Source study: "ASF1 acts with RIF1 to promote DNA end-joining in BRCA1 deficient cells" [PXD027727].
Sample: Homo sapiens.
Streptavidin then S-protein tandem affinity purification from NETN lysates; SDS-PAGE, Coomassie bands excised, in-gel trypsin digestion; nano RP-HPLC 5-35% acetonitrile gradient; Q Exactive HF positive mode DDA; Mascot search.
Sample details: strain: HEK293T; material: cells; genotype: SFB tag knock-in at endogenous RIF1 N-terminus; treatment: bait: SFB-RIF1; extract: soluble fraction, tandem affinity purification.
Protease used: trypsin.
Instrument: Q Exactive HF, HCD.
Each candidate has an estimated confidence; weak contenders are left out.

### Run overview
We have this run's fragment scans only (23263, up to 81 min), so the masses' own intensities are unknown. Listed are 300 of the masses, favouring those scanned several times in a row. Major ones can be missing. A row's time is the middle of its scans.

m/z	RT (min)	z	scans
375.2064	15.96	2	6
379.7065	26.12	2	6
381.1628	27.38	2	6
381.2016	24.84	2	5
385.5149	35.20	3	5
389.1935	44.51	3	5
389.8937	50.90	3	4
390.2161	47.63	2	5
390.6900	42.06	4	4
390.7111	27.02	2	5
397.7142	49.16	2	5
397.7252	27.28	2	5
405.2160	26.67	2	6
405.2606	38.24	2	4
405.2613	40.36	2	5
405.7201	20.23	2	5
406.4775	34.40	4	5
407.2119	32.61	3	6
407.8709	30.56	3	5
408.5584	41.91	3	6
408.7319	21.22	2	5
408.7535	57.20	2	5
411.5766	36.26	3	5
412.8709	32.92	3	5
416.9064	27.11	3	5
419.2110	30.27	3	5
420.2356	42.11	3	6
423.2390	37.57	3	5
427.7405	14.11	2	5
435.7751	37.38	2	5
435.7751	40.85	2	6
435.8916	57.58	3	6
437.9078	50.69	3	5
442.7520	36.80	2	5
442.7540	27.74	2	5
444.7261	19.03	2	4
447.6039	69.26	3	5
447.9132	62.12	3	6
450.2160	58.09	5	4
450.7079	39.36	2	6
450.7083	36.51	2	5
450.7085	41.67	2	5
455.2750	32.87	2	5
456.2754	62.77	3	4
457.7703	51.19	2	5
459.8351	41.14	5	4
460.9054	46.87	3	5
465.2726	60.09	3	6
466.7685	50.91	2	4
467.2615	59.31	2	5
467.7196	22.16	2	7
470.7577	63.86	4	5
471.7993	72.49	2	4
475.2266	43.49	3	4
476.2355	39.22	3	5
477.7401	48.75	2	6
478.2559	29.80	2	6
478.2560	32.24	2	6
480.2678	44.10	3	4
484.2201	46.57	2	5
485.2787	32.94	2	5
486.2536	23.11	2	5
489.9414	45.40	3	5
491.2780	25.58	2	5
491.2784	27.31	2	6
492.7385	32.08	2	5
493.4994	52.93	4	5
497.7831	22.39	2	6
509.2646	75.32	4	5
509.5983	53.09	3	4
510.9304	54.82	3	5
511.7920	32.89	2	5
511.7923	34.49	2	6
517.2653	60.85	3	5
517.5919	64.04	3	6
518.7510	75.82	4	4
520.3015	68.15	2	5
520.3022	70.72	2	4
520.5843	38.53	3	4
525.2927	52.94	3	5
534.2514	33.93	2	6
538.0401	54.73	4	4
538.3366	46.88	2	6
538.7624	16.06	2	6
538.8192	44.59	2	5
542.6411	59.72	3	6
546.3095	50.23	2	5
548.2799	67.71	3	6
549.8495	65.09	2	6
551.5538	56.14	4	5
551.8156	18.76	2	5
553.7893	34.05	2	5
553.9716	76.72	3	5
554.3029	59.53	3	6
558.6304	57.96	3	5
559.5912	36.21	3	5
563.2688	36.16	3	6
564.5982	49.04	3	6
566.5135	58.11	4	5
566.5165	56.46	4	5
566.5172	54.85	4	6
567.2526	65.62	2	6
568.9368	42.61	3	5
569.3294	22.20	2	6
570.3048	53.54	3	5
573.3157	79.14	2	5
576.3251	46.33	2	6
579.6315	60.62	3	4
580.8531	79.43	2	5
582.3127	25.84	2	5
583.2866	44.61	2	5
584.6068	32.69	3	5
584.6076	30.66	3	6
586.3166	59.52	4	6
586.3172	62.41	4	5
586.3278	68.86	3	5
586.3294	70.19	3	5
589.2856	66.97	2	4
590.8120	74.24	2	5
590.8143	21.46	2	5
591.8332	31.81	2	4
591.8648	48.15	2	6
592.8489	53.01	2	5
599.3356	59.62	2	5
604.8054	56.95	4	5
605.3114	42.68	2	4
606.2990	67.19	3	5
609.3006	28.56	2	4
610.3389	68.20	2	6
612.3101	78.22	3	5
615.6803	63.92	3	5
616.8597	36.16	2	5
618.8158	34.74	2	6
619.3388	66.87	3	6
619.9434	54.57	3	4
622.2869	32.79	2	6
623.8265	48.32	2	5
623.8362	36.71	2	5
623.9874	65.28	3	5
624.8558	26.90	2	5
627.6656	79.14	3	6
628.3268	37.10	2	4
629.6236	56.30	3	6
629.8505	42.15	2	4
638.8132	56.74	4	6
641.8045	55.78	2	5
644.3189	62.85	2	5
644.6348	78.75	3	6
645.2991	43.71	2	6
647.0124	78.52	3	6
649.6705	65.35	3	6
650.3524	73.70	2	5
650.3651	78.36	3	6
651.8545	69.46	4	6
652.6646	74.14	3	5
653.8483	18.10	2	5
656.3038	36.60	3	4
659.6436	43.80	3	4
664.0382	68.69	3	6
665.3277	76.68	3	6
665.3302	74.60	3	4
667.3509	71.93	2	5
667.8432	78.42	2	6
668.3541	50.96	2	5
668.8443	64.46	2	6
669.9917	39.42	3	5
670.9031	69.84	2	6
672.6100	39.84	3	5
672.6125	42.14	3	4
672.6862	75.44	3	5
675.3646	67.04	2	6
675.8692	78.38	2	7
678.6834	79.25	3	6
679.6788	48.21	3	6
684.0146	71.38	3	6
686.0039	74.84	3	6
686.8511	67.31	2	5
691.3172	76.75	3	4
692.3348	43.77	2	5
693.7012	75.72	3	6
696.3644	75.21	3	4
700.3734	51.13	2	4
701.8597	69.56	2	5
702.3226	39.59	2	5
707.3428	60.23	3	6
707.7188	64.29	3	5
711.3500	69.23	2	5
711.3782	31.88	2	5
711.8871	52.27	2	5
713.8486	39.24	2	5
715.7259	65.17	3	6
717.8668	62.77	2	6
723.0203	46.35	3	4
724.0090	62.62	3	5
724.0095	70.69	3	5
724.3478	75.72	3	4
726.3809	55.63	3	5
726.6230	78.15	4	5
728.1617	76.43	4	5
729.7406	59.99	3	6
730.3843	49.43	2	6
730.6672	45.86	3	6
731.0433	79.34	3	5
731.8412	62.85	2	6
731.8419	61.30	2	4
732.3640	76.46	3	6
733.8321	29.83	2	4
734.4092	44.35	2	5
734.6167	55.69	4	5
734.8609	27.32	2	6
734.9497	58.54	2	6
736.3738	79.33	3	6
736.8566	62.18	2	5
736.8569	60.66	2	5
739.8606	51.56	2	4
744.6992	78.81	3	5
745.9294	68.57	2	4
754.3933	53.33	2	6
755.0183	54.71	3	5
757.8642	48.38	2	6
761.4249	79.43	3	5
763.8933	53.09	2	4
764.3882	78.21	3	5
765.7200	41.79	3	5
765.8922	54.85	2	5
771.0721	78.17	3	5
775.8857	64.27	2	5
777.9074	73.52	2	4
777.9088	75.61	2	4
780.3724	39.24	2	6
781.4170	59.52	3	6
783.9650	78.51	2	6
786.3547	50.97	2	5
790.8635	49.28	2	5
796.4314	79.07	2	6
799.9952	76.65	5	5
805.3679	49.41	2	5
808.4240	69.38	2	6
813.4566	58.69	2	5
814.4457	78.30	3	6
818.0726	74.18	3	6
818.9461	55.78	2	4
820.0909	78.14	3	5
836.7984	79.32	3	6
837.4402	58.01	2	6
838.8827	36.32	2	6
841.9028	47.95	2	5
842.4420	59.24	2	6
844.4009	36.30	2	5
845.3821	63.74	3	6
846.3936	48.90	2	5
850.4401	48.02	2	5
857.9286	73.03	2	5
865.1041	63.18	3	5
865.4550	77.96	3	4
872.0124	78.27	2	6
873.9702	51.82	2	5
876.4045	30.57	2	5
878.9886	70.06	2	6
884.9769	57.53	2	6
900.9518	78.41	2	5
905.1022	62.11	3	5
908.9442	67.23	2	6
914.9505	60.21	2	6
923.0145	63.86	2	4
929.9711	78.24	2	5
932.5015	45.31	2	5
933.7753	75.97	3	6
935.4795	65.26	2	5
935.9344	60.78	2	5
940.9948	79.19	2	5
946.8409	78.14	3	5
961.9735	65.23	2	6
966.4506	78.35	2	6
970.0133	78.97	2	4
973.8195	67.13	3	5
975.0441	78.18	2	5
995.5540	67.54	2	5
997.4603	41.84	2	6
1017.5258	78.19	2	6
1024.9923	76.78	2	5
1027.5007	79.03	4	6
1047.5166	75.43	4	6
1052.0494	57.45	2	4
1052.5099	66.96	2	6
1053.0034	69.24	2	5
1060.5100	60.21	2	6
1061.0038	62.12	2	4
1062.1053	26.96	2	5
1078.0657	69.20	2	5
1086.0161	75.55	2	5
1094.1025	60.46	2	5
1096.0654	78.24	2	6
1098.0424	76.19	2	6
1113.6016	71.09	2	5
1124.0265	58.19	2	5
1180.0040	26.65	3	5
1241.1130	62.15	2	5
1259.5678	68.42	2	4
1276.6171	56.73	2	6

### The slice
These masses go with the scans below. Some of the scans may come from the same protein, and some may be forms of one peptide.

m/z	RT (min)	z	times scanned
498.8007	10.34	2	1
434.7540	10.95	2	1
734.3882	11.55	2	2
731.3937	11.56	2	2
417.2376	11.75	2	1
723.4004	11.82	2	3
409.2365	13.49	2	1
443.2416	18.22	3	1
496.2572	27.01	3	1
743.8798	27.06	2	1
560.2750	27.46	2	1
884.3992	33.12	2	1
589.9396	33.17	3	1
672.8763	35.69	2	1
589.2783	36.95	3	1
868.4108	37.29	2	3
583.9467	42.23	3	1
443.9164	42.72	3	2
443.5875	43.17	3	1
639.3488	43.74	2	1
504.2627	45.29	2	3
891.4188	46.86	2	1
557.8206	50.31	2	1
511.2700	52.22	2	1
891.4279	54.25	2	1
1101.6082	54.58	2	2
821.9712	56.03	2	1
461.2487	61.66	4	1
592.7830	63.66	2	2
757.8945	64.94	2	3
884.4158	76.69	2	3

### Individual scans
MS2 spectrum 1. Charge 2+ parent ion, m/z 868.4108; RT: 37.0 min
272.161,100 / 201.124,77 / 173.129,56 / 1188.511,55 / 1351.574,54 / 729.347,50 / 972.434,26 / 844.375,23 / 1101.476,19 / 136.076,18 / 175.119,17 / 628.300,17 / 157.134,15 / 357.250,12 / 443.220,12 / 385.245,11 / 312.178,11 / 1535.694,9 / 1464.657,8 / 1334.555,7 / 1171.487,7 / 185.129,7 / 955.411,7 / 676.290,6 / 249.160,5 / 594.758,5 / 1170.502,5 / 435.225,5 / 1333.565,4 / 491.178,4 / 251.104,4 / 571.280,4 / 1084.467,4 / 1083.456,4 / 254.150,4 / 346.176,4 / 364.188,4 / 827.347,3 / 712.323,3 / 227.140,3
Assignments:
  175.119 y1
  312.178 y2
  443.220 y3
  571.280 y4
  628.300 y5
  729.347 y6
  844.375 y7
  972.434 y8
  1101.476 y9
  1188.511 y10
  594.758 y10^2
  1351.574 y11
  676.290 y11^2
  1464.657 y12
  1535.694 y13
  201.124 b2
  272.161 b3
  385.245 b4
  712.323 y6-17
  827.347 y7-17
  955.411 y8-17
  1083.456 y9-18
  1170.502 y10-18
  1171.487 y10-17
  1333.565 y11-18
  1334.555 y11-17
  254.150 b3-18
  173.129 a2
  357.250 a4
  157.134 internal AI-28
  185.129 internal AI
  251.104 internal YS
  346.176 internal IYS-18
  364.188 internal IYS
  435.225 internal AIYS
  136.076 immonium Y
  1084.467 y9-18 isotope
Rank 1: TVAIYSEQDTGQMHR
P(correct): 0.99
Source protein: Pyruvate carboxylase, mitochondrial (PC, P11498)

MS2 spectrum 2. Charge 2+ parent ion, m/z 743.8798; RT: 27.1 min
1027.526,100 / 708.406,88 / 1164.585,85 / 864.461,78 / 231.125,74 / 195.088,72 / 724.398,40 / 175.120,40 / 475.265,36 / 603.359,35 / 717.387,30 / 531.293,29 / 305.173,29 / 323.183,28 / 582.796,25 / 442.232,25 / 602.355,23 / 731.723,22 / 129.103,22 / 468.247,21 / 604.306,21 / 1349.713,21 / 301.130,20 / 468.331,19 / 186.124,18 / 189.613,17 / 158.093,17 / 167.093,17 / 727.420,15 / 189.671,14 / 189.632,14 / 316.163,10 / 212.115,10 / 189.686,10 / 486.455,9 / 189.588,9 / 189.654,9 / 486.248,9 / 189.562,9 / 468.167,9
Assignments:
  175.120 y1
  475.265 y4
  604.306 y5
  717.387 y6
  864.461 y7
  1027.526 y8
  1164.585 y9
  582.796 y9^2
  1349.713 y11
  195.088 b2
  323.183 b3
  442.232 b7^2
  158.093 y1-17
  305.173 b3-18
  167.093 a2
  186.124 internal GK
  301.130 internal HY
  486.248 internal GKHY
Rank 1: HGKHYFIEVNSR
P(correct): 0.99
Source protein: Pyruvate carboxylase, mitochondrial (PC, P11498)

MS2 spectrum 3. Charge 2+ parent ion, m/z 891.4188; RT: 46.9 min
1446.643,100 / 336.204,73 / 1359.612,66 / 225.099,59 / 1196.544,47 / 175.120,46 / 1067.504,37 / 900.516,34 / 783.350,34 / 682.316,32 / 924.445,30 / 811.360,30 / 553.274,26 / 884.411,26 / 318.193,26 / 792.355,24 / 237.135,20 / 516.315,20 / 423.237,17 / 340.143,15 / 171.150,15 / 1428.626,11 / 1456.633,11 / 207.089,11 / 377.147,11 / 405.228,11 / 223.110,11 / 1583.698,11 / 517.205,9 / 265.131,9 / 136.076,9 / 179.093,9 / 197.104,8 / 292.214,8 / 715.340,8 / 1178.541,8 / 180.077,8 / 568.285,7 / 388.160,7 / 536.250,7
Assignments:
  175.120 y1
  553.274 y4
  682.316 y5
  811.360 y6
  924.445 y7
  1067.504 y8
  1196.544 y9
  1359.612 y10
  1446.643 y11
  1583.698 y12
  792.355 y12^2
  336.204 b3
  423.237 b4
  715.340 b6
  536.250 y4-17
  1178.541 y9-18
  1428.626 y11-18
  783.350 y12-18^2
  318.193 b3-18
  405.228 b4-18
  568.285 b5-18
  171.150 a2
  197.104 internal HS-28
  207.089 internal HS-18
  225.099 internal HS
  237.135 internal VH
  388.160 internal HSY
  517.205 internal HSYE
  136.076 immonium Y
Rank 1: VVHSYEE[+14.0157]LEENYTR
P(correct): 0.90
Source protein: Pyruvate carboxylase, mitochondrial (PC, P11498)

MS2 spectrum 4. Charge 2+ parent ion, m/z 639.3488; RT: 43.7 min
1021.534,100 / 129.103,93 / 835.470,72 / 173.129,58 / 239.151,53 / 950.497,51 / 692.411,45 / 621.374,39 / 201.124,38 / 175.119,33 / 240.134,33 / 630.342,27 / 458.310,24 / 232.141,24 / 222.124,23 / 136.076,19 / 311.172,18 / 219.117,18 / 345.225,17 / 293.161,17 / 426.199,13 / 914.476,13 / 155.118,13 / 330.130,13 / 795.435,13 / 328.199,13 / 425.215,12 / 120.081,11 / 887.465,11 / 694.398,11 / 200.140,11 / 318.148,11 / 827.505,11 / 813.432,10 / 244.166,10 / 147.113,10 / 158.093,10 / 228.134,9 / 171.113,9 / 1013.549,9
Assignments:
  175.119 y1
  232.141 y2
  345.225 y3
  458.310 y4
  621.374 y5
  692.411 y6
  835.470 y7
  950.497 y8
  1021.534 y9
  328.199 b3
  158.093 y1-17
  239.151 b2-18
  240.134 b2-17
  311.172 b3-17
  425.215 b4-18
  426.199 b4-17
  630.342 precursor-18^2
  171.113 internal IG
  200.140 internal KA
  330.130 internal ADE[+14.0157]
  136.076 immonium Y
Rank 1: QKADE[+14.0157]AYLIGR
P(correct): 0.90
Source protein: Pyruvate carboxylase, mitochondrial (PC, P11498)

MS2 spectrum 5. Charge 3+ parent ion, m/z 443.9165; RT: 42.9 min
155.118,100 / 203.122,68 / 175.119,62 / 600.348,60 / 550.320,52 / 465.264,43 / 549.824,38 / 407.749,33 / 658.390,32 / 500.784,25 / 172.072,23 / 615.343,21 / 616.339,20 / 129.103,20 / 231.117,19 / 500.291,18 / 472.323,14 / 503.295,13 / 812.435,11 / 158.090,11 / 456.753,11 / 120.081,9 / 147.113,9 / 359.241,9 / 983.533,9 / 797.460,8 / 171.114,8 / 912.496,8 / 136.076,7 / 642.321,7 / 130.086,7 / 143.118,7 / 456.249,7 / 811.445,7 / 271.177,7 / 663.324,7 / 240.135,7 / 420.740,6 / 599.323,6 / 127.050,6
Assignments:
  175.119 y1
  359.241 y3
  472.323 y4
  658.390 y6
  407.749 y7^2
  465.264 y8^2
  500.784 y9^2
  550.320 y10^2
  231.117 b2
  158.090 y1-17
  271.177 y2-17
  797.460 y7-17
  912.496 y8-17
  456.753 y8-17^2
  983.533 y9-17
  203.122 a2
  143.118 internal VA-28
  171.114 internal VA
Rank 1: VMVAN[+0.9840]RGEIAIR
P(correct): 0.99
Source protein: Pyruvate carboxylase, mitochondrial (PC, P11498)

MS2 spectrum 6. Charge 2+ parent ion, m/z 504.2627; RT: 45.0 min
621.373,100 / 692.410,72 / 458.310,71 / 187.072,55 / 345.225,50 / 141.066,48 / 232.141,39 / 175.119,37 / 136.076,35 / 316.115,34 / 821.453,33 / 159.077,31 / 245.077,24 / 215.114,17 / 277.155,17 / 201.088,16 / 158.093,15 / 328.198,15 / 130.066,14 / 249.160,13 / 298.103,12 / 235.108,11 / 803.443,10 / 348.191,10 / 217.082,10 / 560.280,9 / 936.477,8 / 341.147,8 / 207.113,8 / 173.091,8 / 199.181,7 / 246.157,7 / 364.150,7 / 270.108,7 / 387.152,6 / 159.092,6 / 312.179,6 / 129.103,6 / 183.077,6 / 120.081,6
Compared with scan 4, this peptide measures about 270.17 Da lighter. The peaks in common include that scan's y1, y2, y3, y4, y5 and y6.
Assignments:
  175.119 y1
  232.141 y2
  345.225 y3
  458.310 y4
  621.373 y5
  692.410 y6
  821.453 y7
  936.477 y8
  187.072 b2
  316.115 b3
  387.152 b4
  158.093 y1-17
  215.114 y2-17
  328.198 y3-17
  803.443 y7-18
  298.103 b3-18
  159.077 a2
  173.091 internal EA-28
  183.077 internal EA-18
  201.088 internal EA
  207.113 internal AY-28
  217.082 internal DE-28
  235.108 internal AY
  245.077 internal DE
  249.160 internal YL-28
  277.155 internal YL
  348.191 internal AYL
  364.150 internal EAY
  136.076 immonium Y
Rank 1: ADEAYLIGR
P(correct): 0.99
Source protein: Pyruvate carboxylase, mitochondrial (PC, P11498)

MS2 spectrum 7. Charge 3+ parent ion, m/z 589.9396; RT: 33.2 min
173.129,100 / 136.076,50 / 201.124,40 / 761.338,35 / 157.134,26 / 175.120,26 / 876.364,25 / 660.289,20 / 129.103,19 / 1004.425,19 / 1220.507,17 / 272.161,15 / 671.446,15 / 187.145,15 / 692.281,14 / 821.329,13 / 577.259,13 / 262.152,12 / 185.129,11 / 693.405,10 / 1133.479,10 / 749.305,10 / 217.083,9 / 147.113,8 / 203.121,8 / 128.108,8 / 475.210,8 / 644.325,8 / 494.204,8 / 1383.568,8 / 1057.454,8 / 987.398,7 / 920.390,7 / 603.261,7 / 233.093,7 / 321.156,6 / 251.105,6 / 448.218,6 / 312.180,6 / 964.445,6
Against scan 1, this peptide measures about 31.99 Da heavier. Shared peaks include scan 1's b2, b3, y1 and y2. Moved by the same mass: scan 1's y3 to 475.210, y5 to 660.289, y6 to 761.338, y7 to 876.364, y8 to 1004.425.
Assignments:
  175.120 y1
  312.180 y2
  475.210 y3
  660.289 y5
  761.338 y6
  876.364 y7
  1004.425 y8
  1133.479 y9
  1220.507 y10
  1383.568 y11
  692.281 y11^2
  201.124 b2
  272.161 b3
  987.398 y8-17
  494.204 y8-17^2
  173.129 a2
  157.134 internal AI-28
  185.129 internal AI
  217.083 internal SE
  233.093 internal YS-18
  251.105 internal YS
  136.076 immonium Y
Rank 1: TVAIYSEQDTGQM[+31.9898]HR
P(correct): 0.90
Source protein: Pyruvate carboxylase, mitochondrial (PC, P11498)

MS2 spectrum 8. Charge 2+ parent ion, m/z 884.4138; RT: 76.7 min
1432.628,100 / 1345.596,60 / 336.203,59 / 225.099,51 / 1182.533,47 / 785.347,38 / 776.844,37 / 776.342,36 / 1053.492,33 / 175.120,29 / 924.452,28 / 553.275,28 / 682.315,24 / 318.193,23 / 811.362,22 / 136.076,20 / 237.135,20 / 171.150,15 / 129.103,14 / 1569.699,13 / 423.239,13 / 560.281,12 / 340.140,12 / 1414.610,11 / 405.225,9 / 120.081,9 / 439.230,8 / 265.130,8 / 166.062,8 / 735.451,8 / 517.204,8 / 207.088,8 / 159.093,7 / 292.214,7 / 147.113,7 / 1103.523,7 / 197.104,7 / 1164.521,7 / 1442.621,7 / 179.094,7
Against scan 3, this peptide measures about 14.01 Da lighter. Shared peaks include that scan's b3, b4, y1, y4, y5, y6 and y7. Moved by the same mass: scan 3's y8 to 1053.492, y9 to 1182.533, y10 to 1345.596, y11 to 1432.628, y12 to 1569.699.
Assignments:
  175.120 y1
  439.230 y3
  553.275 y4
  682.315 y5
  811.362 y6
  924.452 y7
  1053.492 y8
  1182.533 y9
  1345.596 y10
  1432.628 y11
  1569.699 y12
  785.347 y12^2
  336.203 b3
  423.239 b4
  1164.521 y9-18
  1414.610 y11-18
  776.342 y12-18^2
  318.193 b3-18
  405.225 b4-18
  171.150 a2
  197.104 internal HS-28
  207.088 internal HS-18
  225.099 internal HS
  237.135 internal VH
  517.204 internal HSYE
  136.076 immonium Y
  776.844 y12-18^2 isotope
Rank 1: VVHSYEELEENYTR
P(correct): 0.99
Source protein: Pyruvate carboxylase, mitochondrial (PC, P11498)

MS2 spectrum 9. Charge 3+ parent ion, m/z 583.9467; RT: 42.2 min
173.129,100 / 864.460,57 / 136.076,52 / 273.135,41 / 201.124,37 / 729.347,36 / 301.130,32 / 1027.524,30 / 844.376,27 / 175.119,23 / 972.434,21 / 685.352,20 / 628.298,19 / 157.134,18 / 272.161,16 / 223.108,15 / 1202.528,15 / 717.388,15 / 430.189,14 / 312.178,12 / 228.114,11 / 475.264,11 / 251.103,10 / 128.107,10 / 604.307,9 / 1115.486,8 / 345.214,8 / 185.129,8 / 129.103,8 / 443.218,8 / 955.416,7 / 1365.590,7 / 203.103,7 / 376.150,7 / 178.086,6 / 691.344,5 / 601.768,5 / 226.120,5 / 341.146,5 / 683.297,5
Against scan 1, the neutral mass is about 14.01 Da heavier. The peaks in common include scan 1's b3, y1, y2, y3, y5, y6, y7 and y8. Shifted by that mass, divided by the ion's charge: scan 1's y9 to 1115.486, y10 to 1202.528, y10^2 to 601.768, y11 to 1365.590, y11^2 to 683.297.
Assignments:
  175.119 y1
  312.178 y2
  443.218 y3
  628.298 y5
  729.347 y6
  844.376 y7
  972.434 y8
  1115.486 y9
  1202.528 y10
  601.768 y10^2
  1365.590 y11
  683.297 y11^2
  201.124 b2
  272.161 b3
  955.416 y8-17
  173.129 a2
  157.134 internal AI-28
  185.129 internal AI
  223.108 internal YS-28
  251.103 internal YS
  136.076 immonium Y
Rank 1: TVAIYSE[+14.0157]QDTGQMHR
P(correct): 0.90
Source protein: Pyruvate carboxylase, mitochondrial (PC, P11498)

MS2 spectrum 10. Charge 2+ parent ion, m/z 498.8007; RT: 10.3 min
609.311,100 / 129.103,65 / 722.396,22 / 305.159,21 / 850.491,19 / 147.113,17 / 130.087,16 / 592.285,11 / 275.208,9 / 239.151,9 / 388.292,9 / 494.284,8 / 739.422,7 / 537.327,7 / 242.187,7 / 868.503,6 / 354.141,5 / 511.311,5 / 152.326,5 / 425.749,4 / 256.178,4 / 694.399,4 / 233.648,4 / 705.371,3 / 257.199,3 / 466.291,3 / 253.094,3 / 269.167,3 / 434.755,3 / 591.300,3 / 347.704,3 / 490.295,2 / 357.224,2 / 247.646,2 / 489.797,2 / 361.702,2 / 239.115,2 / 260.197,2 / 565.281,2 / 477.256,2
Assignments:
  147.113 y1
  275.208 y2
  388.292 y3
  256.178 b2
  357.224 b3
  494.284 b4
  247.646 b4^2
  609.311 b5
  305.159 b5^2
  722.396 b6
  361.702 b6^2
  850.491 b7
  425.749 b7^2
  129.103 y1-18
  130.087 y1-17
  257.199 y2-18
  239.151 b2-17
  477.256 b4-17
  591.300 b5-18
  592.285 b5-17
  705.371 b6-17
  466.291 a4
  694.399 a6
  489.797 precursor-18^2
  239.115 internal TH
  242.187 internal LK
  253.094 internal HD
  354.141 internal THD
  490.295 precursor-18^2 isotope
Rank 1: VRTHDLKK
P(correct): 0.99
Source protein: Pyruvate carboxylase, mitochondrial (PC, P11498)

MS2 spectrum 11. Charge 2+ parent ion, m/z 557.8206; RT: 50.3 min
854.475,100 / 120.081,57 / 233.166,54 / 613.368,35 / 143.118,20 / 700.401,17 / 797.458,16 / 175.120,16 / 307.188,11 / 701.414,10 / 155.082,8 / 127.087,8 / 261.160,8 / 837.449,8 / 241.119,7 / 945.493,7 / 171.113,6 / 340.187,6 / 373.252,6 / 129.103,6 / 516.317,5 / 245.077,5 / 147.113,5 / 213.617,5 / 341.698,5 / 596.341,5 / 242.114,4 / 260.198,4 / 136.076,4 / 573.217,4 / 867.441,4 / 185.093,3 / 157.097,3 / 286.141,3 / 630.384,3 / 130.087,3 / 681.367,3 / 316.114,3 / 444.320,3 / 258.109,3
Assignments:
  175.120 y1
  373.252 y3
  516.317 y4
  613.368 y5
  307.188 y5^2
  700.401 y6
  797.458 y7
  854.475 y8
  261.160 b2
  596.341 y5-17
  341.698 y6-18^2
  837.449 y8-17
  233.166 a2
  127.087 internal GP-28
  143.118 internal IG-28
  155.082 internal GP
  157.097 internal PS-28
  171.113 internal IG
  185.093 internal PS
  241.119 internal PE[+14.0157]
  242.114 internal GPS
  340.187 internal PE[+14.0157]V
  120.081 immonium F
Rank 1: FIGPSPE[+14.0157]VVR
P(correct): 0.90
Source protein: Pyruvate carboxylase, mitochondrial (PC, P11498)

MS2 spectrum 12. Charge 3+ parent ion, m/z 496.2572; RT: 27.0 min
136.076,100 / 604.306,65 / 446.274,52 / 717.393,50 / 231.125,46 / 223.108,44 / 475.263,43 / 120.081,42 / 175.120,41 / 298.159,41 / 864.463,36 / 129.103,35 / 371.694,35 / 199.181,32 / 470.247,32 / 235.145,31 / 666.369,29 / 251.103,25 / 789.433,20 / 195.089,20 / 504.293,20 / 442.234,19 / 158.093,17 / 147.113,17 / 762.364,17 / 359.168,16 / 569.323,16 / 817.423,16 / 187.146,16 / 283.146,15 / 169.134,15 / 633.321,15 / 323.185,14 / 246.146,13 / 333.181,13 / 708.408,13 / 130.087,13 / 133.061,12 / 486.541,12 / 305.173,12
The same neutral mass as scan 2, at another charge and at about the same time. Recurring here: scan 2's b2, b3, b7^2, y1, y4, y5, y6 and y7.
Assignments:
  175.120 y1
  475.263 y4
  604.306 y5
  717.393 y6
  864.463 y7
  195.089 b2
  323.185 b3
  442.234 b7^2
  158.093 y1-17
  359.168 y3-17
  305.173 b3-18
  120.081 immonium F
  136.076 immonium Y
Rank 1: HGKHYFIEVNSR
P(correct): 0.99
Source protein: Pyruvate carboxylase, mitochondrial (PC, P11498)

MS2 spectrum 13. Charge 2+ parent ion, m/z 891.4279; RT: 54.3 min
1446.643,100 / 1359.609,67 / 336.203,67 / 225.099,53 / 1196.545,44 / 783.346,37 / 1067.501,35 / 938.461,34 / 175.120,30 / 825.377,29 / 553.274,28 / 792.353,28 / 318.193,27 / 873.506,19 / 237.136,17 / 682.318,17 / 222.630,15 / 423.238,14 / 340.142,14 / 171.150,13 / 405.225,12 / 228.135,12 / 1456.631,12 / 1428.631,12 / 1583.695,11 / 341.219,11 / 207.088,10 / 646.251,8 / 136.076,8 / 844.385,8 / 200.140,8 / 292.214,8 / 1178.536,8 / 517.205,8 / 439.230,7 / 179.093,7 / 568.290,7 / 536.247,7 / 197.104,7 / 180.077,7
Same precursor as scan 3, but 7 min later. A modification may sit on another residue here, which would move the fragments between the two sites. Recurring here: scan 3's y4, y5, y8, y9, y10, y11, y12 and y12^2.
Assignments:
  175.120 y1
  439.230 y3
  553.274 y4
  682.318 y5
  825.377 y6
  938.461 y7
  1067.501 y8
  1196.545 y9
  1359.609 y10
  1446.643 y11
  1583.695 y12
  792.353 y12^2
  336.203 b3
  423.238 b4
  844.385 b7
  536.247 y4-17
  1178.536 y9-18
  1428.631 y11-18
  783.346 y12-18^2
  318.193 b3-18
  405.225 b4-18
  568.290 b5-18
  171.150 a2
  197.104 internal HS-28
  207.088 internal HS-18
  225.099 internal HS
  237.136 internal VH
  517.205 internal HSYE
  136.076 immonium Y
Rank 1: VVHSYEELE[+14.0157]ENYTR
P(correct): 0.85
Next best: none of these, 0.15
Source protein: Pyruvate carboxylase, mitochondrial (PC, P11498)

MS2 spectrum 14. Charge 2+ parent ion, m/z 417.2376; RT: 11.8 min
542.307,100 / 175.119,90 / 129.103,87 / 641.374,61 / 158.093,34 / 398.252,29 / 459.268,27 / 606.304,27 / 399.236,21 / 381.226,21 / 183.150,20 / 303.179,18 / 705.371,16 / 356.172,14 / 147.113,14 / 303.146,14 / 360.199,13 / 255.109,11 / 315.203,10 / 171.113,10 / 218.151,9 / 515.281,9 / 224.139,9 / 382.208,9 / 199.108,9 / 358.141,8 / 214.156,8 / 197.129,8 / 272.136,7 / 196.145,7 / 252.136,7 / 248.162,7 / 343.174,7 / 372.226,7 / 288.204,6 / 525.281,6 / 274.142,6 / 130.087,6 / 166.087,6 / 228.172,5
Assignments:
  175.119 y1
  360.199 y3
  459.268 y4
  606.304 y5
  705.371 y6
  228.172 b2
  158.093 y1-17
  272.136 y2-17
  343.174 y3-17
  542.307 y5-64
  641.374 y6-64
Rank 1: KVM[+15.9949]VANR
P(correct): 0.99
Source protein: Pyruvate carboxylase, mitochondrial (PC, P11498)

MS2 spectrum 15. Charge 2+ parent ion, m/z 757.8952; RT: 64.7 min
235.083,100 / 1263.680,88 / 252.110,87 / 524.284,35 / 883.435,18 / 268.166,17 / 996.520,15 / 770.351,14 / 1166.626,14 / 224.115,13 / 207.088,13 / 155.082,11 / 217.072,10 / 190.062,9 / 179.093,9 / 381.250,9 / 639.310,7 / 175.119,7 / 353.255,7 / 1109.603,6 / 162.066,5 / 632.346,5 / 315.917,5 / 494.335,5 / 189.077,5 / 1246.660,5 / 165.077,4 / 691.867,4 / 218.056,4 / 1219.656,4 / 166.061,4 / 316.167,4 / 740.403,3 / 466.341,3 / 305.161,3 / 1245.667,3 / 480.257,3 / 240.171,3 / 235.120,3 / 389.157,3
Assignments:
  175.119 y1
  524.284 y4
  639.310 y5
  770.351 y6
  883.435 y7
  996.520 y8
  1109.603 y9
  1166.626 y10
  1263.680 y11
  252.110 b2
  305.161 y2-17
  1245.667 y11-18
  1246.660 y11-17
  691.867 y12-18^2
  235.083 b2-17
  389.157 b4-17
  224.115 a2
  155.082 internal PG
  235.120 internal HP
  268.166 internal PGL
  381.250 internal PGLL
  494.335 internal PGLLL
Rank 1: NHPGLLLMDTTFR
P(correct): 0.99
Source protein: Pyruvate carboxylase, mitochondrial (PC, P11498)

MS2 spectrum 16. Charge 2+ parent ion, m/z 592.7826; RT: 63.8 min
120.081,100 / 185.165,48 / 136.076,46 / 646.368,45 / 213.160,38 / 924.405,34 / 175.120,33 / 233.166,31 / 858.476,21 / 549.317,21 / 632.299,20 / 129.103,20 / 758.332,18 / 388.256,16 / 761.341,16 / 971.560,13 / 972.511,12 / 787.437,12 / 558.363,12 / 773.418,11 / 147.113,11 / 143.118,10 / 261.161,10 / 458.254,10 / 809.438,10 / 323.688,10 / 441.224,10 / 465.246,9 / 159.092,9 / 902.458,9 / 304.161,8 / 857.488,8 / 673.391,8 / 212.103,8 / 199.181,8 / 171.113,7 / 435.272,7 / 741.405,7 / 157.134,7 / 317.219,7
Assignments:
  175.120 y1
  458.254 y3
  632.299 y4
  761.341 y5
  924.405 y6
  261.161 b2
  441.224 y3-17
  233.166 a2
  120.081 immonium F
  136.076 immonium Y
  159.092 immonium W
Rank 1: FLYEC[+71.0371]PWR
P(correct): 0.90
Source protein: Pyruvate carboxylase, mitochondrial (PC, P11498)

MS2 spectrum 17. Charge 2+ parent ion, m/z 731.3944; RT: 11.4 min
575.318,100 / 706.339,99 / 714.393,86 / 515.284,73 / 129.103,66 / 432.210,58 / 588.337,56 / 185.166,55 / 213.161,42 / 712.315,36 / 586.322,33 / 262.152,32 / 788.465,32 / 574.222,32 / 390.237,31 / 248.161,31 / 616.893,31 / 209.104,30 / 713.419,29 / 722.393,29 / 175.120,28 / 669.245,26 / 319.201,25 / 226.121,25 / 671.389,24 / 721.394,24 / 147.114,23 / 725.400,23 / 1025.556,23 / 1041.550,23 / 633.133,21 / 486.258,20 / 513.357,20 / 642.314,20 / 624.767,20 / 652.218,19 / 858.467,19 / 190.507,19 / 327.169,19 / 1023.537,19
Assignments: none
Rank 1: unknown

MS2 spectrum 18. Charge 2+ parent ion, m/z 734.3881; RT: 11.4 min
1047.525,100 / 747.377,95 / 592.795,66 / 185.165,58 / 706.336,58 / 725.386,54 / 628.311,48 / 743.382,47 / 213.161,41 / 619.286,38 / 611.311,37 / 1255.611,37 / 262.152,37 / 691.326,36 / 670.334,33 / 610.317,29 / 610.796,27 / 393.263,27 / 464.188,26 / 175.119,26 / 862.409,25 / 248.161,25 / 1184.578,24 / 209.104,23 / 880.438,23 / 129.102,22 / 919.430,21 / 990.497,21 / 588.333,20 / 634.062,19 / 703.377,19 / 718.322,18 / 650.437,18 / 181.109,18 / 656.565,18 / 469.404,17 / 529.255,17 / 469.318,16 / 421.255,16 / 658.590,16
Assignments:
  248.161 y2
  588.333 y6
  725.386 y7
  862.409 y8
  990.497 y9
  1047.525 y10
  1184.578 y11
  592.795 y11^2
  1255.611 y12
  628.311 y12^2
  213.161 b2
  421.255 b4
  743.382 b7
  880.438 b8
  129.102 y1-18
  185.165 a2
  393.263 a4
  181.109 internal AH-28
  209.104 internal AH
Rank 1: VIAHGKDHPTAATK, carrying a sodium ion in place of a proton (+21.982 Da) at an undetermined site
P(correct): 0.90
Source protein: Pyruvate carboxylase, mitochondrial (PC, P11498)

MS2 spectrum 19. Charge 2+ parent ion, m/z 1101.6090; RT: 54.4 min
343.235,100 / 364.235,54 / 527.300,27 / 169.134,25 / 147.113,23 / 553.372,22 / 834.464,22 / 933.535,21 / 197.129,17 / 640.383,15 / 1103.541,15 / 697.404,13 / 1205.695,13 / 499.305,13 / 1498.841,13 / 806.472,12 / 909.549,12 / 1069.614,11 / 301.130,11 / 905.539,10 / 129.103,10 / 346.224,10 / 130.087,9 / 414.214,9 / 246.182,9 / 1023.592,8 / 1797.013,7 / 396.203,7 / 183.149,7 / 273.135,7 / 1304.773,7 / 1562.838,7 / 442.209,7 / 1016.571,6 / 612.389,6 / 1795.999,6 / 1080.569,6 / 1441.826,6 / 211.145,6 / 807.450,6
Assignments:
  147.113 y1
  246.182 y2
  343.235 y3
  553.372 y5
  909.549 y9
  1023.592 y10
  1562.838 y15
  364.235 b3
  527.300 b4
  640.383 b5
  697.404 b6
  834.464 b7
  933.535 b8
  1080.569 b9
  129.103 y1-18
  130.087 y1-17
  1205.695 y12-64
  1441.826 y14-64
  1498.841 y15-64
  346.224 b3-18
  1016.571 b9-64
  1795.999 b17-64
  499.305 a4
  612.389 a5
  806.472 a7
  905.539 a8
  1069.614 precursor-64^2
  169.134 internal PV-28
  183.149 internal PI-28
  197.129 internal PV
  211.145 internal PI
  273.135 internal HY-28
  301.130 internal HY
  414.214 internal LHY
  1797.013 b17-64 isotope
Rank 1: LLHYLGHVM[+15.9949]VNGPTTPIPVK
P(correct): 0.99
Source protein: Pyruvate carboxylase, mitochondrial (PC, P11498)

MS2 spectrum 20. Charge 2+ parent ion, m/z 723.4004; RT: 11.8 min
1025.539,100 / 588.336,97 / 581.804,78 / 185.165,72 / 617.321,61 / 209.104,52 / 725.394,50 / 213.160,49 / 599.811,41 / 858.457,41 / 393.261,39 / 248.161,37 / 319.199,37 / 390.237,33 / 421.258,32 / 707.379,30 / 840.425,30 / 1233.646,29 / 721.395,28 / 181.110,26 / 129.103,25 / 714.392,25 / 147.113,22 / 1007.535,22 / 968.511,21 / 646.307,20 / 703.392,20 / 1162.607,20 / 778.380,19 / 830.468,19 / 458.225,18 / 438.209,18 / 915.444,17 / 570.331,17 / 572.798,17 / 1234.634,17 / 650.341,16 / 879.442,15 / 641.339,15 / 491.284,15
Compared with scan 18, the neutral mass is about 21.98 Da lighter. Recurring here: scan 18's b2, b4, y2, y6 and y7. Moved by the same mass: scan 18's b7 to 721.395, b8 to 858.457, y8 to 840.425, y9 to 968.511, y10 to 1025.539.
Assignments:
  147.113 y1
  248.161 y2
  319.199 y3
  390.237 y4
  491.284 y5
  588.336 y6
  725.394 y7
  840.425 y8
  968.511 y9
  1025.539 y10
  1162.607 y11
  581.804 y11^2
  1233.646 y12
  617.321 y12^2
  213.160 b2
  421.258 b4
  721.395 b7
  858.457 b8
  650.341 b13^2
  129.103 y1-18
  570.331 y6-18
  707.379 y7-18
  1007.535 y10-18
  572.798 y11-18^2
  703.392 b7-18
  641.339 b13-18^2
  185.165 a2
  393.261 a4
  830.468 a8
  714.392 precursor-18^2
  181.110 internal AH-28
  209.104 internal AH
  438.209 internal HGKD
Rank 1: VIAHGKDHPTAATK
P(correct): 0.99
Source protein: Pyruvate carboxylase, mitochondrial (PC, P11498)

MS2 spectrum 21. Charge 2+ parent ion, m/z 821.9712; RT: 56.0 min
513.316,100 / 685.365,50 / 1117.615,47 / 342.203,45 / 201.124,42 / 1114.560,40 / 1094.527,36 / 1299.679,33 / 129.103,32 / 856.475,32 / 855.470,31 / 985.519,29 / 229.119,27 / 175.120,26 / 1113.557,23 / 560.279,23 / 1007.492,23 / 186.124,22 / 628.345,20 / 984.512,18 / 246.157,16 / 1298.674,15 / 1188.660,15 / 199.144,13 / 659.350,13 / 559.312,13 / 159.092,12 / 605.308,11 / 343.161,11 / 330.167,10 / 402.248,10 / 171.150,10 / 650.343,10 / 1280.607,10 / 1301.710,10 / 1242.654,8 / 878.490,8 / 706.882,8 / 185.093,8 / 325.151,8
Assignments:
  175.120 y1
  513.316 y4
  628.345 y5
  878.490 y7
  1117.615 y10
  559.312 y10^2
  1188.660 y11
  199.144 b2
  342.203 b3
  171.150 a2
  605.308 internal PAAHLD
Rank 1: VVE[+14.0157]IAPAAHLDPQLR
P(correct): 0.90
Source protein: Pyruvate carboxylase, mitochondrial (PC, P11498)

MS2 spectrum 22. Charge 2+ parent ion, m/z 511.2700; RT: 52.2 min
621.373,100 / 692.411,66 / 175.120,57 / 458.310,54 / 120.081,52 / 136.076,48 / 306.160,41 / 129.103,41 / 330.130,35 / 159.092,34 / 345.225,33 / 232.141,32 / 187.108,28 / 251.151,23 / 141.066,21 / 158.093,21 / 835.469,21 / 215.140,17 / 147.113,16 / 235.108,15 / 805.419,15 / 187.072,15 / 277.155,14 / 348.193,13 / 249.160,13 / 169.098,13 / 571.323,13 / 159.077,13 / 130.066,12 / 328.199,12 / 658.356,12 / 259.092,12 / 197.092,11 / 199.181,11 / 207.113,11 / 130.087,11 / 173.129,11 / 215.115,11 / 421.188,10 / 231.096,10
Against scan 6, this peptide measures about 14.01 Da heavier. Shared peaks include that scan's b2, y1, y2, y3, y4, y5 and y6. Moved by the same mass: that scan's b3 to 330.130, y7 to 835.469.
Assignments:
  175.120 y1
  232.141 y2
  345.225 y3
  458.310 y4
  621.373 y5
  692.411 y6
  835.469 y7
  187.072 b2
  330.130 b3
  158.093 y1-17
  215.115 y2-17
  328.199 y3-17
  159.077 a2
  207.113 internal AY-28
  231.096 internal DE[+14.0157]-28
  235.108 internal AY
  249.160 internal YL-28
  259.092 internal DE[+14.0157]
  277.155 internal YL
  348.193 internal AYL
  136.076 immonium Y
Rank 1: ADE[+14.0157]AYLIGR
P(correct): 0.90
Source protein: Pyruvate carboxylase, mitochondrial (PC, P11498)

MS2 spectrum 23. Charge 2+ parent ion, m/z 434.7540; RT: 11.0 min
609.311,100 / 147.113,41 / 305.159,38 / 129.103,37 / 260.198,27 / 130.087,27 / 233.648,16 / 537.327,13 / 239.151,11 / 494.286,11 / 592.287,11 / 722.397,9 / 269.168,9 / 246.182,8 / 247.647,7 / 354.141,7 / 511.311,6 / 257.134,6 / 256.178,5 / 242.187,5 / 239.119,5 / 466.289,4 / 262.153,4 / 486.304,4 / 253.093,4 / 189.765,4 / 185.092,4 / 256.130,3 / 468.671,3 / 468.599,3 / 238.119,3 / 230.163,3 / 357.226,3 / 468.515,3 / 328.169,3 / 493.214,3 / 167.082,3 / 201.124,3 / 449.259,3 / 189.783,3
Compared with scan 10, this peptide measures about 128.09 Da lighter. Recurring here: that scan's b2, b3, b4, b4^2, b5, b5^2, b6 and y1. Shifted by that mass: that scan's y3 to 260.198 (y2 here).
Assignments:
  147.113 y1
  260.198 y2
  256.178 b2
  357.226 b3
  494.286 b4
  247.647 b4^2
  609.311 b5
  305.159 b5^2
  722.397 b6
  129.103 y1-18
  130.087 y1-17
  242.187 y2-18
  239.151 b2-17
  592.287 b5-17
  466.289 a4
  253.093 internal HD
  354.141 internal THD
Rank 1: VRTHDLK
P(correct): 0.98
Source protein: Pyruvate carboxylase, mitochondrial (PC, P11498)

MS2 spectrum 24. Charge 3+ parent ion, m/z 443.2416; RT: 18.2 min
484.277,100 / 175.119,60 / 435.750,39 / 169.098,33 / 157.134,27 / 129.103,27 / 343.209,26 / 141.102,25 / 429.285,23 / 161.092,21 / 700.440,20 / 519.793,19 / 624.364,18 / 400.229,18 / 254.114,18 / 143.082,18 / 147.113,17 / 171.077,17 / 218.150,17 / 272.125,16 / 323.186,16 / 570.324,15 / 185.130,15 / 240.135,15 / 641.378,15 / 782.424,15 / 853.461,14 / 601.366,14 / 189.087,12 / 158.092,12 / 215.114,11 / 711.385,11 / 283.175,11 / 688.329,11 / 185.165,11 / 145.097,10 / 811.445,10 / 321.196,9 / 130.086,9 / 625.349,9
Assignments:
  175.119 y1
  641.378 y5
  321.196 y5^2
  400.229 y7^2
  435.750 y8^2
  484.277 y9^2
  519.793 y10^2
  570.324 y11^2
  189.087 b2
  158.092 y1-17
  624.364 y5-17
  711.385 y6-17
  782.424 y7-17
  853.461 y8-17
  171.077 b2-18
  272.125 b3-18
  161.092 a2
  141.102 internal AP-28
  143.082 internal AA
  169.098 internal AP
  240.135 internal APA
Rank 1: TSTAPAASPNVRR
P(correct): 0.99
Source protein: Pyruvate carboxylase, mitochondrial (PC, P11498)

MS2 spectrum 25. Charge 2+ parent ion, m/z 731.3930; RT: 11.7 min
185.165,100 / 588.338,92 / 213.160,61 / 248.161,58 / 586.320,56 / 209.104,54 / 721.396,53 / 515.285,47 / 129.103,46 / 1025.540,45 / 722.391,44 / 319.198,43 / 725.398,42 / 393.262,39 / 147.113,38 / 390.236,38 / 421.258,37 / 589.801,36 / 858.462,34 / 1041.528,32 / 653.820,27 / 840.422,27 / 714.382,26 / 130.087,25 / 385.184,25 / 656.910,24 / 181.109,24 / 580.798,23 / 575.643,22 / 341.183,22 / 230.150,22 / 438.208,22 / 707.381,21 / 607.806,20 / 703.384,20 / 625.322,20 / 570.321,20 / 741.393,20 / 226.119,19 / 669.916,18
Assignments:
  147.113 y1
  248.161 y2
  319.198 y3
  390.236 y4
  588.338 y6
  741.393 y7
  1041.528 y10
  589.801 y11^2
  625.322 y12^2
  213.160 b2
  421.258 b4
  721.396 b7
  129.103 y1-18
  130.087 y1-17
  230.150 y2-18
  570.321 y6-18
  580.798 y11-18^2
  703.384 b7-18
  185.165 a2
  393.262 a4
  722.391 precursor-18^2
  181.109 internal AH-28
  209.104 internal AH
  341.183 internal PTAA
  438.208 internal HGKD
Rank 1: VIAHGKDH[+15.9949]PTAATK
P(correct): 0.45
Next best: VIAH[+15.9949]GKDHPTAATK, 0.20; VIAHGKDHP[+15.9949]TAATK, 0.05; none of these, 0.30
Source protein: Pyruvate carboxylase, mitochondrial (PC, P11498), if the peptide is right

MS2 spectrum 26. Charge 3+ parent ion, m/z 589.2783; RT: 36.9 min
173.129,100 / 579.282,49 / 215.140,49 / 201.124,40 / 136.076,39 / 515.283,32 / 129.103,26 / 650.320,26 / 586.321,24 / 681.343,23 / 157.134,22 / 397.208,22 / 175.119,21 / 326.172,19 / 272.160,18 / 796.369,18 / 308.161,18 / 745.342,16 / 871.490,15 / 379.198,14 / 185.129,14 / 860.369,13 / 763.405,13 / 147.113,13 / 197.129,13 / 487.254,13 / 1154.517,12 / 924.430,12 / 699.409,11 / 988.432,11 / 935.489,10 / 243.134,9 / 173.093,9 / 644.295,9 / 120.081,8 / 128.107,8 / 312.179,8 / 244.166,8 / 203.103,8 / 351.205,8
Relative to scan 9, the neutral mass is about 15.99 Da heavier. The peaks in common include scan 9's b2, b3, y1 and y2. Moved by the same mass: that scan's y5 to 644.295, y6 to 745.342, y7 to 860.369, y8 to 988.432.
Assignments:
  175.119 y1
  312.179 y2
  644.295 y5
  745.342 y6
  860.369 y7
  988.432 y8
  201.124 b2
  272.160 b3
  681.343 y6-64
  796.369 y7-64
  924.430 y8-64
  1154.517 y10-64
  173.129 a2
  244.166 a3
  136.076 immonium Y
Rank 1: TVAIYSE[+14.0157]QDTGQM[+15.9949]HR
P(correct): 0.85
Next best: none of these, 0.15
Source protein: Pyruvate carboxylase, mitochondrial (PC, P11498)

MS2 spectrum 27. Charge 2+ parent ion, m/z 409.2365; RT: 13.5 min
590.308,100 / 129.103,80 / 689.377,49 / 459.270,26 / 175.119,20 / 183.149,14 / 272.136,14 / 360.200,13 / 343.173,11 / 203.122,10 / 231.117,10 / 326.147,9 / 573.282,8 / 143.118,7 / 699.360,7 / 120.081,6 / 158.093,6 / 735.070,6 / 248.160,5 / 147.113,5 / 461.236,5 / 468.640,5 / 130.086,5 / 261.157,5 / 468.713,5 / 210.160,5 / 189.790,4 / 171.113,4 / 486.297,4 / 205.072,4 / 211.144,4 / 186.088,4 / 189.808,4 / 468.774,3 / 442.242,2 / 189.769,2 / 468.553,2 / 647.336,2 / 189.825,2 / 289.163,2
Against scan 14, this peptide measures about 16.00 Da lighter. The peaks in common include that scan's y1, y3 and y4. Shifted by that mass: that scan's y5 to 590.308, y6 to 689.377.
Assignments:
  175.119 y1
  289.163 y2
  360.200 y3
  459.270 y4
  590.308 y5
  689.377 y6
  158.093 y1-17
  272.136 y2-17
  343.173 y3-17
  442.242 y4-17
  573.282 y5-17
  210.160 b2-18
  211.144 b2-17
  143.118 internal VA-28
  171.113 internal VA
  186.088 internal AN
  203.122 internal VM-28
  231.117 internal VM
Rank 1: KVMVANR
P(correct): 0.90
Source protein: Pyruvate carboxylase, mitochondrial (PC, P11498)

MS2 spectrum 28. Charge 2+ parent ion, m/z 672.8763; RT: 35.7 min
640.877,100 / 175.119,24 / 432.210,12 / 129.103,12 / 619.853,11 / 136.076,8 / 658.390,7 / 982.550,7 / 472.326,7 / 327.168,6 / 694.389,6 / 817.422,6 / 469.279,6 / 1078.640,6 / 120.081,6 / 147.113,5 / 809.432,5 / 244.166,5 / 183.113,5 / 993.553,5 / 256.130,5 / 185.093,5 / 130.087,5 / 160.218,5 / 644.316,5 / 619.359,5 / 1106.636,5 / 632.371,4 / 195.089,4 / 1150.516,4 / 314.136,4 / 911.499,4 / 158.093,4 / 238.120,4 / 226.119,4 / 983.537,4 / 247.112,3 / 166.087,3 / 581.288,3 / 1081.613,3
Relative to scan 5, this peptide measures about 15.01 Da heavier. Shared peaks include scan 5's y1, y4 and y6.
Assignments:
  175.119 y1
  472.326 y4
  658.390 y6
  247.112 b2
  158.093 y1-17
  911.499 y8-17
  982.550 y9-17
  1081.613 y10-17
  183.113 b2-64
  809.432 b8-64
  993.553 b10-64
  1106.636 b11-64
  640.877 precursor-64^2
Rank 1: VM[+15.9949]VANRGEIAIR
P(correct): 0.90
Source protein: Pyruvate carboxylase, mitochondrial (PC, P11498)

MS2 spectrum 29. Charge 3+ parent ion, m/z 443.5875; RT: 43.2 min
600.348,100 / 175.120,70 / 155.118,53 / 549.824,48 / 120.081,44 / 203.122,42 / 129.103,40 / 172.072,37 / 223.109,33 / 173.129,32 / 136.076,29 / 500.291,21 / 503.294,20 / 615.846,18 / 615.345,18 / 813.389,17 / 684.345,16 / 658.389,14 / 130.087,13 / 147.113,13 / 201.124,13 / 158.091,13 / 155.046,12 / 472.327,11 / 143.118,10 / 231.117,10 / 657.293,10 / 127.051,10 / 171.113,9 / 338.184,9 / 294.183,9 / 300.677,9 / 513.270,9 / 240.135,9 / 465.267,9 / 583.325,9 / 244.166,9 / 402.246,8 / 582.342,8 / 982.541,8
Against scan 5, this peptide measures about 0.99 Da lighter. Shared peaks include that scan's b2, y1, y4 and y6. Shifted by that mass, divided by the ion's charge: scan 5's y9^2 to 500.291, y10^2 to 549.824.
Assignments:
  175.120 y1
  472.327 y4
  658.389 y6
  500.291 y9^2
  549.824 y10^2
  615.345 y11^2
  231.117 b2
  158.091 y1-17
  982.541 y9-17
  203.122 a2
  615.846 y11^2 isotope
Rank 1: VMVANRGEIAIR
P(correct): 0.99
Source protein: Pyruvate carboxylase, mitochondrial (PC, P11498)

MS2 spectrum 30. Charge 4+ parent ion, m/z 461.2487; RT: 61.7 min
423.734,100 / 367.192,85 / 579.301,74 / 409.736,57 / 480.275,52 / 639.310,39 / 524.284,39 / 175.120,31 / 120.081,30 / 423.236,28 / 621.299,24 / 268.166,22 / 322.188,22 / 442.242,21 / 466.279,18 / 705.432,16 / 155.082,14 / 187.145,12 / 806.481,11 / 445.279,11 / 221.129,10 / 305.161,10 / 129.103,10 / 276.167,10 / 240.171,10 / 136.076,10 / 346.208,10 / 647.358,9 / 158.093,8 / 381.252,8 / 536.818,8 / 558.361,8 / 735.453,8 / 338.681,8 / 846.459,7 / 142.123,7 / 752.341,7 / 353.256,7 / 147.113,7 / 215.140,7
Against scan 15, this peptide measures about 327.19 Da heavier. Shared peaks include scan 15's y1, y4 and y5. Moved by the same mass: that scan's b2 to 579.301 (b5 here).
Assignments:
  175.120 y1
  322.188 y2
  423.236 y3
  524.284 y4
  639.310 y5
  442.242 b4
  579.301 b5
  338.681 b6^2
  367.192 b7^2
  846.459 b8
  423.734 b8^2
  480.275 b9^2
  536.818 b10^2
  158.093 y1-17
  305.161 y2-17
  621.299 y5-18
  752.341 y6-18
  155.082 internal PG
  268.166 internal PGL
  381.252 internal PGLL
  120.081 immonium F
Rank 1: AVRN[+0.9840]HPGLLLMDTTFR
P(correct): 0.95
Source protein: Pyruvate carboxylase, mitochondrial (PC, P11498)

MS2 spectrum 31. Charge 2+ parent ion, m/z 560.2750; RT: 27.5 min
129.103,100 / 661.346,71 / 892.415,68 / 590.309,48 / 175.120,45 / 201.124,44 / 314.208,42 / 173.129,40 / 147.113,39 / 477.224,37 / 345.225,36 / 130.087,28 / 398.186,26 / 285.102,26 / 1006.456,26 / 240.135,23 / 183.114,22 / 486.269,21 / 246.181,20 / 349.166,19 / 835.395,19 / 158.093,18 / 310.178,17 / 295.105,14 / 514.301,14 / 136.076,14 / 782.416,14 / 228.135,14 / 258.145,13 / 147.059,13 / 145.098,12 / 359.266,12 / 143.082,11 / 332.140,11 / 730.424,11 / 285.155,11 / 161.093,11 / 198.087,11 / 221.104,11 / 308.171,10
Assignments:
  175.120 y1
  349.166 y2
  477.224 y3
  590.309 y4
  661.346 y5
  835.395 y6
  892.415 y7
  1006.456 y8
  228.135 b2
  285.155 b3
  158.093 y1-17
  332.140 y2-17
Rank 1: INGC[+71.0371]AIQC[+71.0371]R
P(correct): 0.90
Source protein: Pyruvate carboxylase, mitochondrial (PC, P11498)

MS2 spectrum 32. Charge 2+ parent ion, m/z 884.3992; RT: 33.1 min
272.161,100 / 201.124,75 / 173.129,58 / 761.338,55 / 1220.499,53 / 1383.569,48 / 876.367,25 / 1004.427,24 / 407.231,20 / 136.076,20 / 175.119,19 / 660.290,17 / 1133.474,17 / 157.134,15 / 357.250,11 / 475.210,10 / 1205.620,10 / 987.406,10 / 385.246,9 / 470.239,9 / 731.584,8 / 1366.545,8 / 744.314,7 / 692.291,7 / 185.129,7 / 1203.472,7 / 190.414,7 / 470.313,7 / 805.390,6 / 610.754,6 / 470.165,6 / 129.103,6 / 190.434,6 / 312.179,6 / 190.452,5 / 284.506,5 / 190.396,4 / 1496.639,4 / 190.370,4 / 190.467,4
Same neutral mass as scan 7, in a different charge state and at about the same time. The peaks in common include that scan's y5, y6, y7, y8, y9, y10, y11 and y11^2.
Assignments:
  175.119 y1
  312.179 y2
  475.210 y3
  660.290 y5
  761.338 y6
  876.367 y7
  1004.427 y8
  1133.474 y9
  1220.499 y10
  610.754 y10^2
  1383.569 y11
  692.291 y11^2
  1496.639 y12
  201.124 b2
  272.161 b3
  385.246 b4
  744.314 y6-17
  987.406 y8-17
  1203.472 y10-17
  1366.545 y11-17
  173.129 a2
  357.250 a4
  157.134 internal AI-28
  185.129 internal AI
  136.076 immonium Y
Rank 1: TVAIYSEQDTGQM[+31.9898]HR
P(correct): 0.90
Source protein: Pyruvate carboxylase, mitochondrial (PC, P11498)

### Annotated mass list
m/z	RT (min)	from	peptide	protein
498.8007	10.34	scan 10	VRTHDLKK	PC
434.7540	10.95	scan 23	VRTHDLK	PC
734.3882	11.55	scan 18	VIAHGKDHPTAATK with a sodium ion in place of a proton (+21.982 Da); the site is not settled	PC
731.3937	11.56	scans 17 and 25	VIAHGKDH[+15.9949]PTAATK (only a guess)	PC, if the peptide is right
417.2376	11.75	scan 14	KVM[+15.9949]VANR	PC
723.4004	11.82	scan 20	VIAHGKDHPTAATK	PC
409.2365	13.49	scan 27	KVMVANR	PC
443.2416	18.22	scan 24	TSTAPAASPNVRR	PC
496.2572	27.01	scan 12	HGKHYFIEVNSR	PC
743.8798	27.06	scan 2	HGKHYFIEVNSR	PC
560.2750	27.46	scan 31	INGC[+71.0371]AIQC[+71.0371]R	PC
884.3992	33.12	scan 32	TVAIYSEQDTGQM[+31.9898]HR	PC
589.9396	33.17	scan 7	TVAIYSEQDTGQM[+31.9898]HR	PC
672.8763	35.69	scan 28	VM[+15.9949]VANRGEIAIR	PC
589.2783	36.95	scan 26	TVAIYSE[+14.0157]QDTGQM[+15.9949]HR	PC
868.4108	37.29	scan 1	TVAIYSEQDTGQMHR	PC
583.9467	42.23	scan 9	TVAIYSE[+14.0157]QDTGQMHR	PC
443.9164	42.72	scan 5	VMVAN[+0.9840]RGEIAIR	PC
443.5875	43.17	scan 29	VMVANRGEIAIR	PC
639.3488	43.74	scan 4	QKADE[+14.0157]AYLIGR	PC
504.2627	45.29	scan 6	ADEAYLIGR	PC
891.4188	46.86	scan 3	VVHSYEE[+14.0157]LEENYTR	PC
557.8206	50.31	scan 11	FIGPSPE[+14.0157]VVR	PC
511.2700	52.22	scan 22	ADE[+14.0157]AYLIGR	PC
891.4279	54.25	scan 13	VVHSYEELE[+14.0157]ENYTR	PC
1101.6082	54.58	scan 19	LLHYLGHVM[+15.9949]VNGPTTPIPVK	PC
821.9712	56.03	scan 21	VVE[+14.0157]IAPAAHLDPQLR	PC
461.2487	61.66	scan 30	AVRN[+0.9840]HPGLLLMDTTFR	PC
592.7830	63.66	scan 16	FLYEC[+71.0371]PWR	PC
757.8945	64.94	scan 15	NHPGLLLMDTTFR	PC
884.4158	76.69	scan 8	VVHSYEELEENYTR	PC

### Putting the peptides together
- Scans 1, 2, 3, 4, 5, 6, 7, 8, 9, 10, 11, 12, 13, 14, 15, 16, 18, 19, 20, 21, 22, 23, 24, 26, 27, 28, 29, 30, 31 and 32: 18 peptides of Pyruvate carboxylase, mitochondrial (PC, P11498). These scans cover residues 19-31, 39-51, 63-88, 138-147, 206-219, 274-288, 317-328, 369-377, 429-442, 500-519, 556-571, 582-589 and 618-625 of its 1178 residues. Scan 25 may belong here too.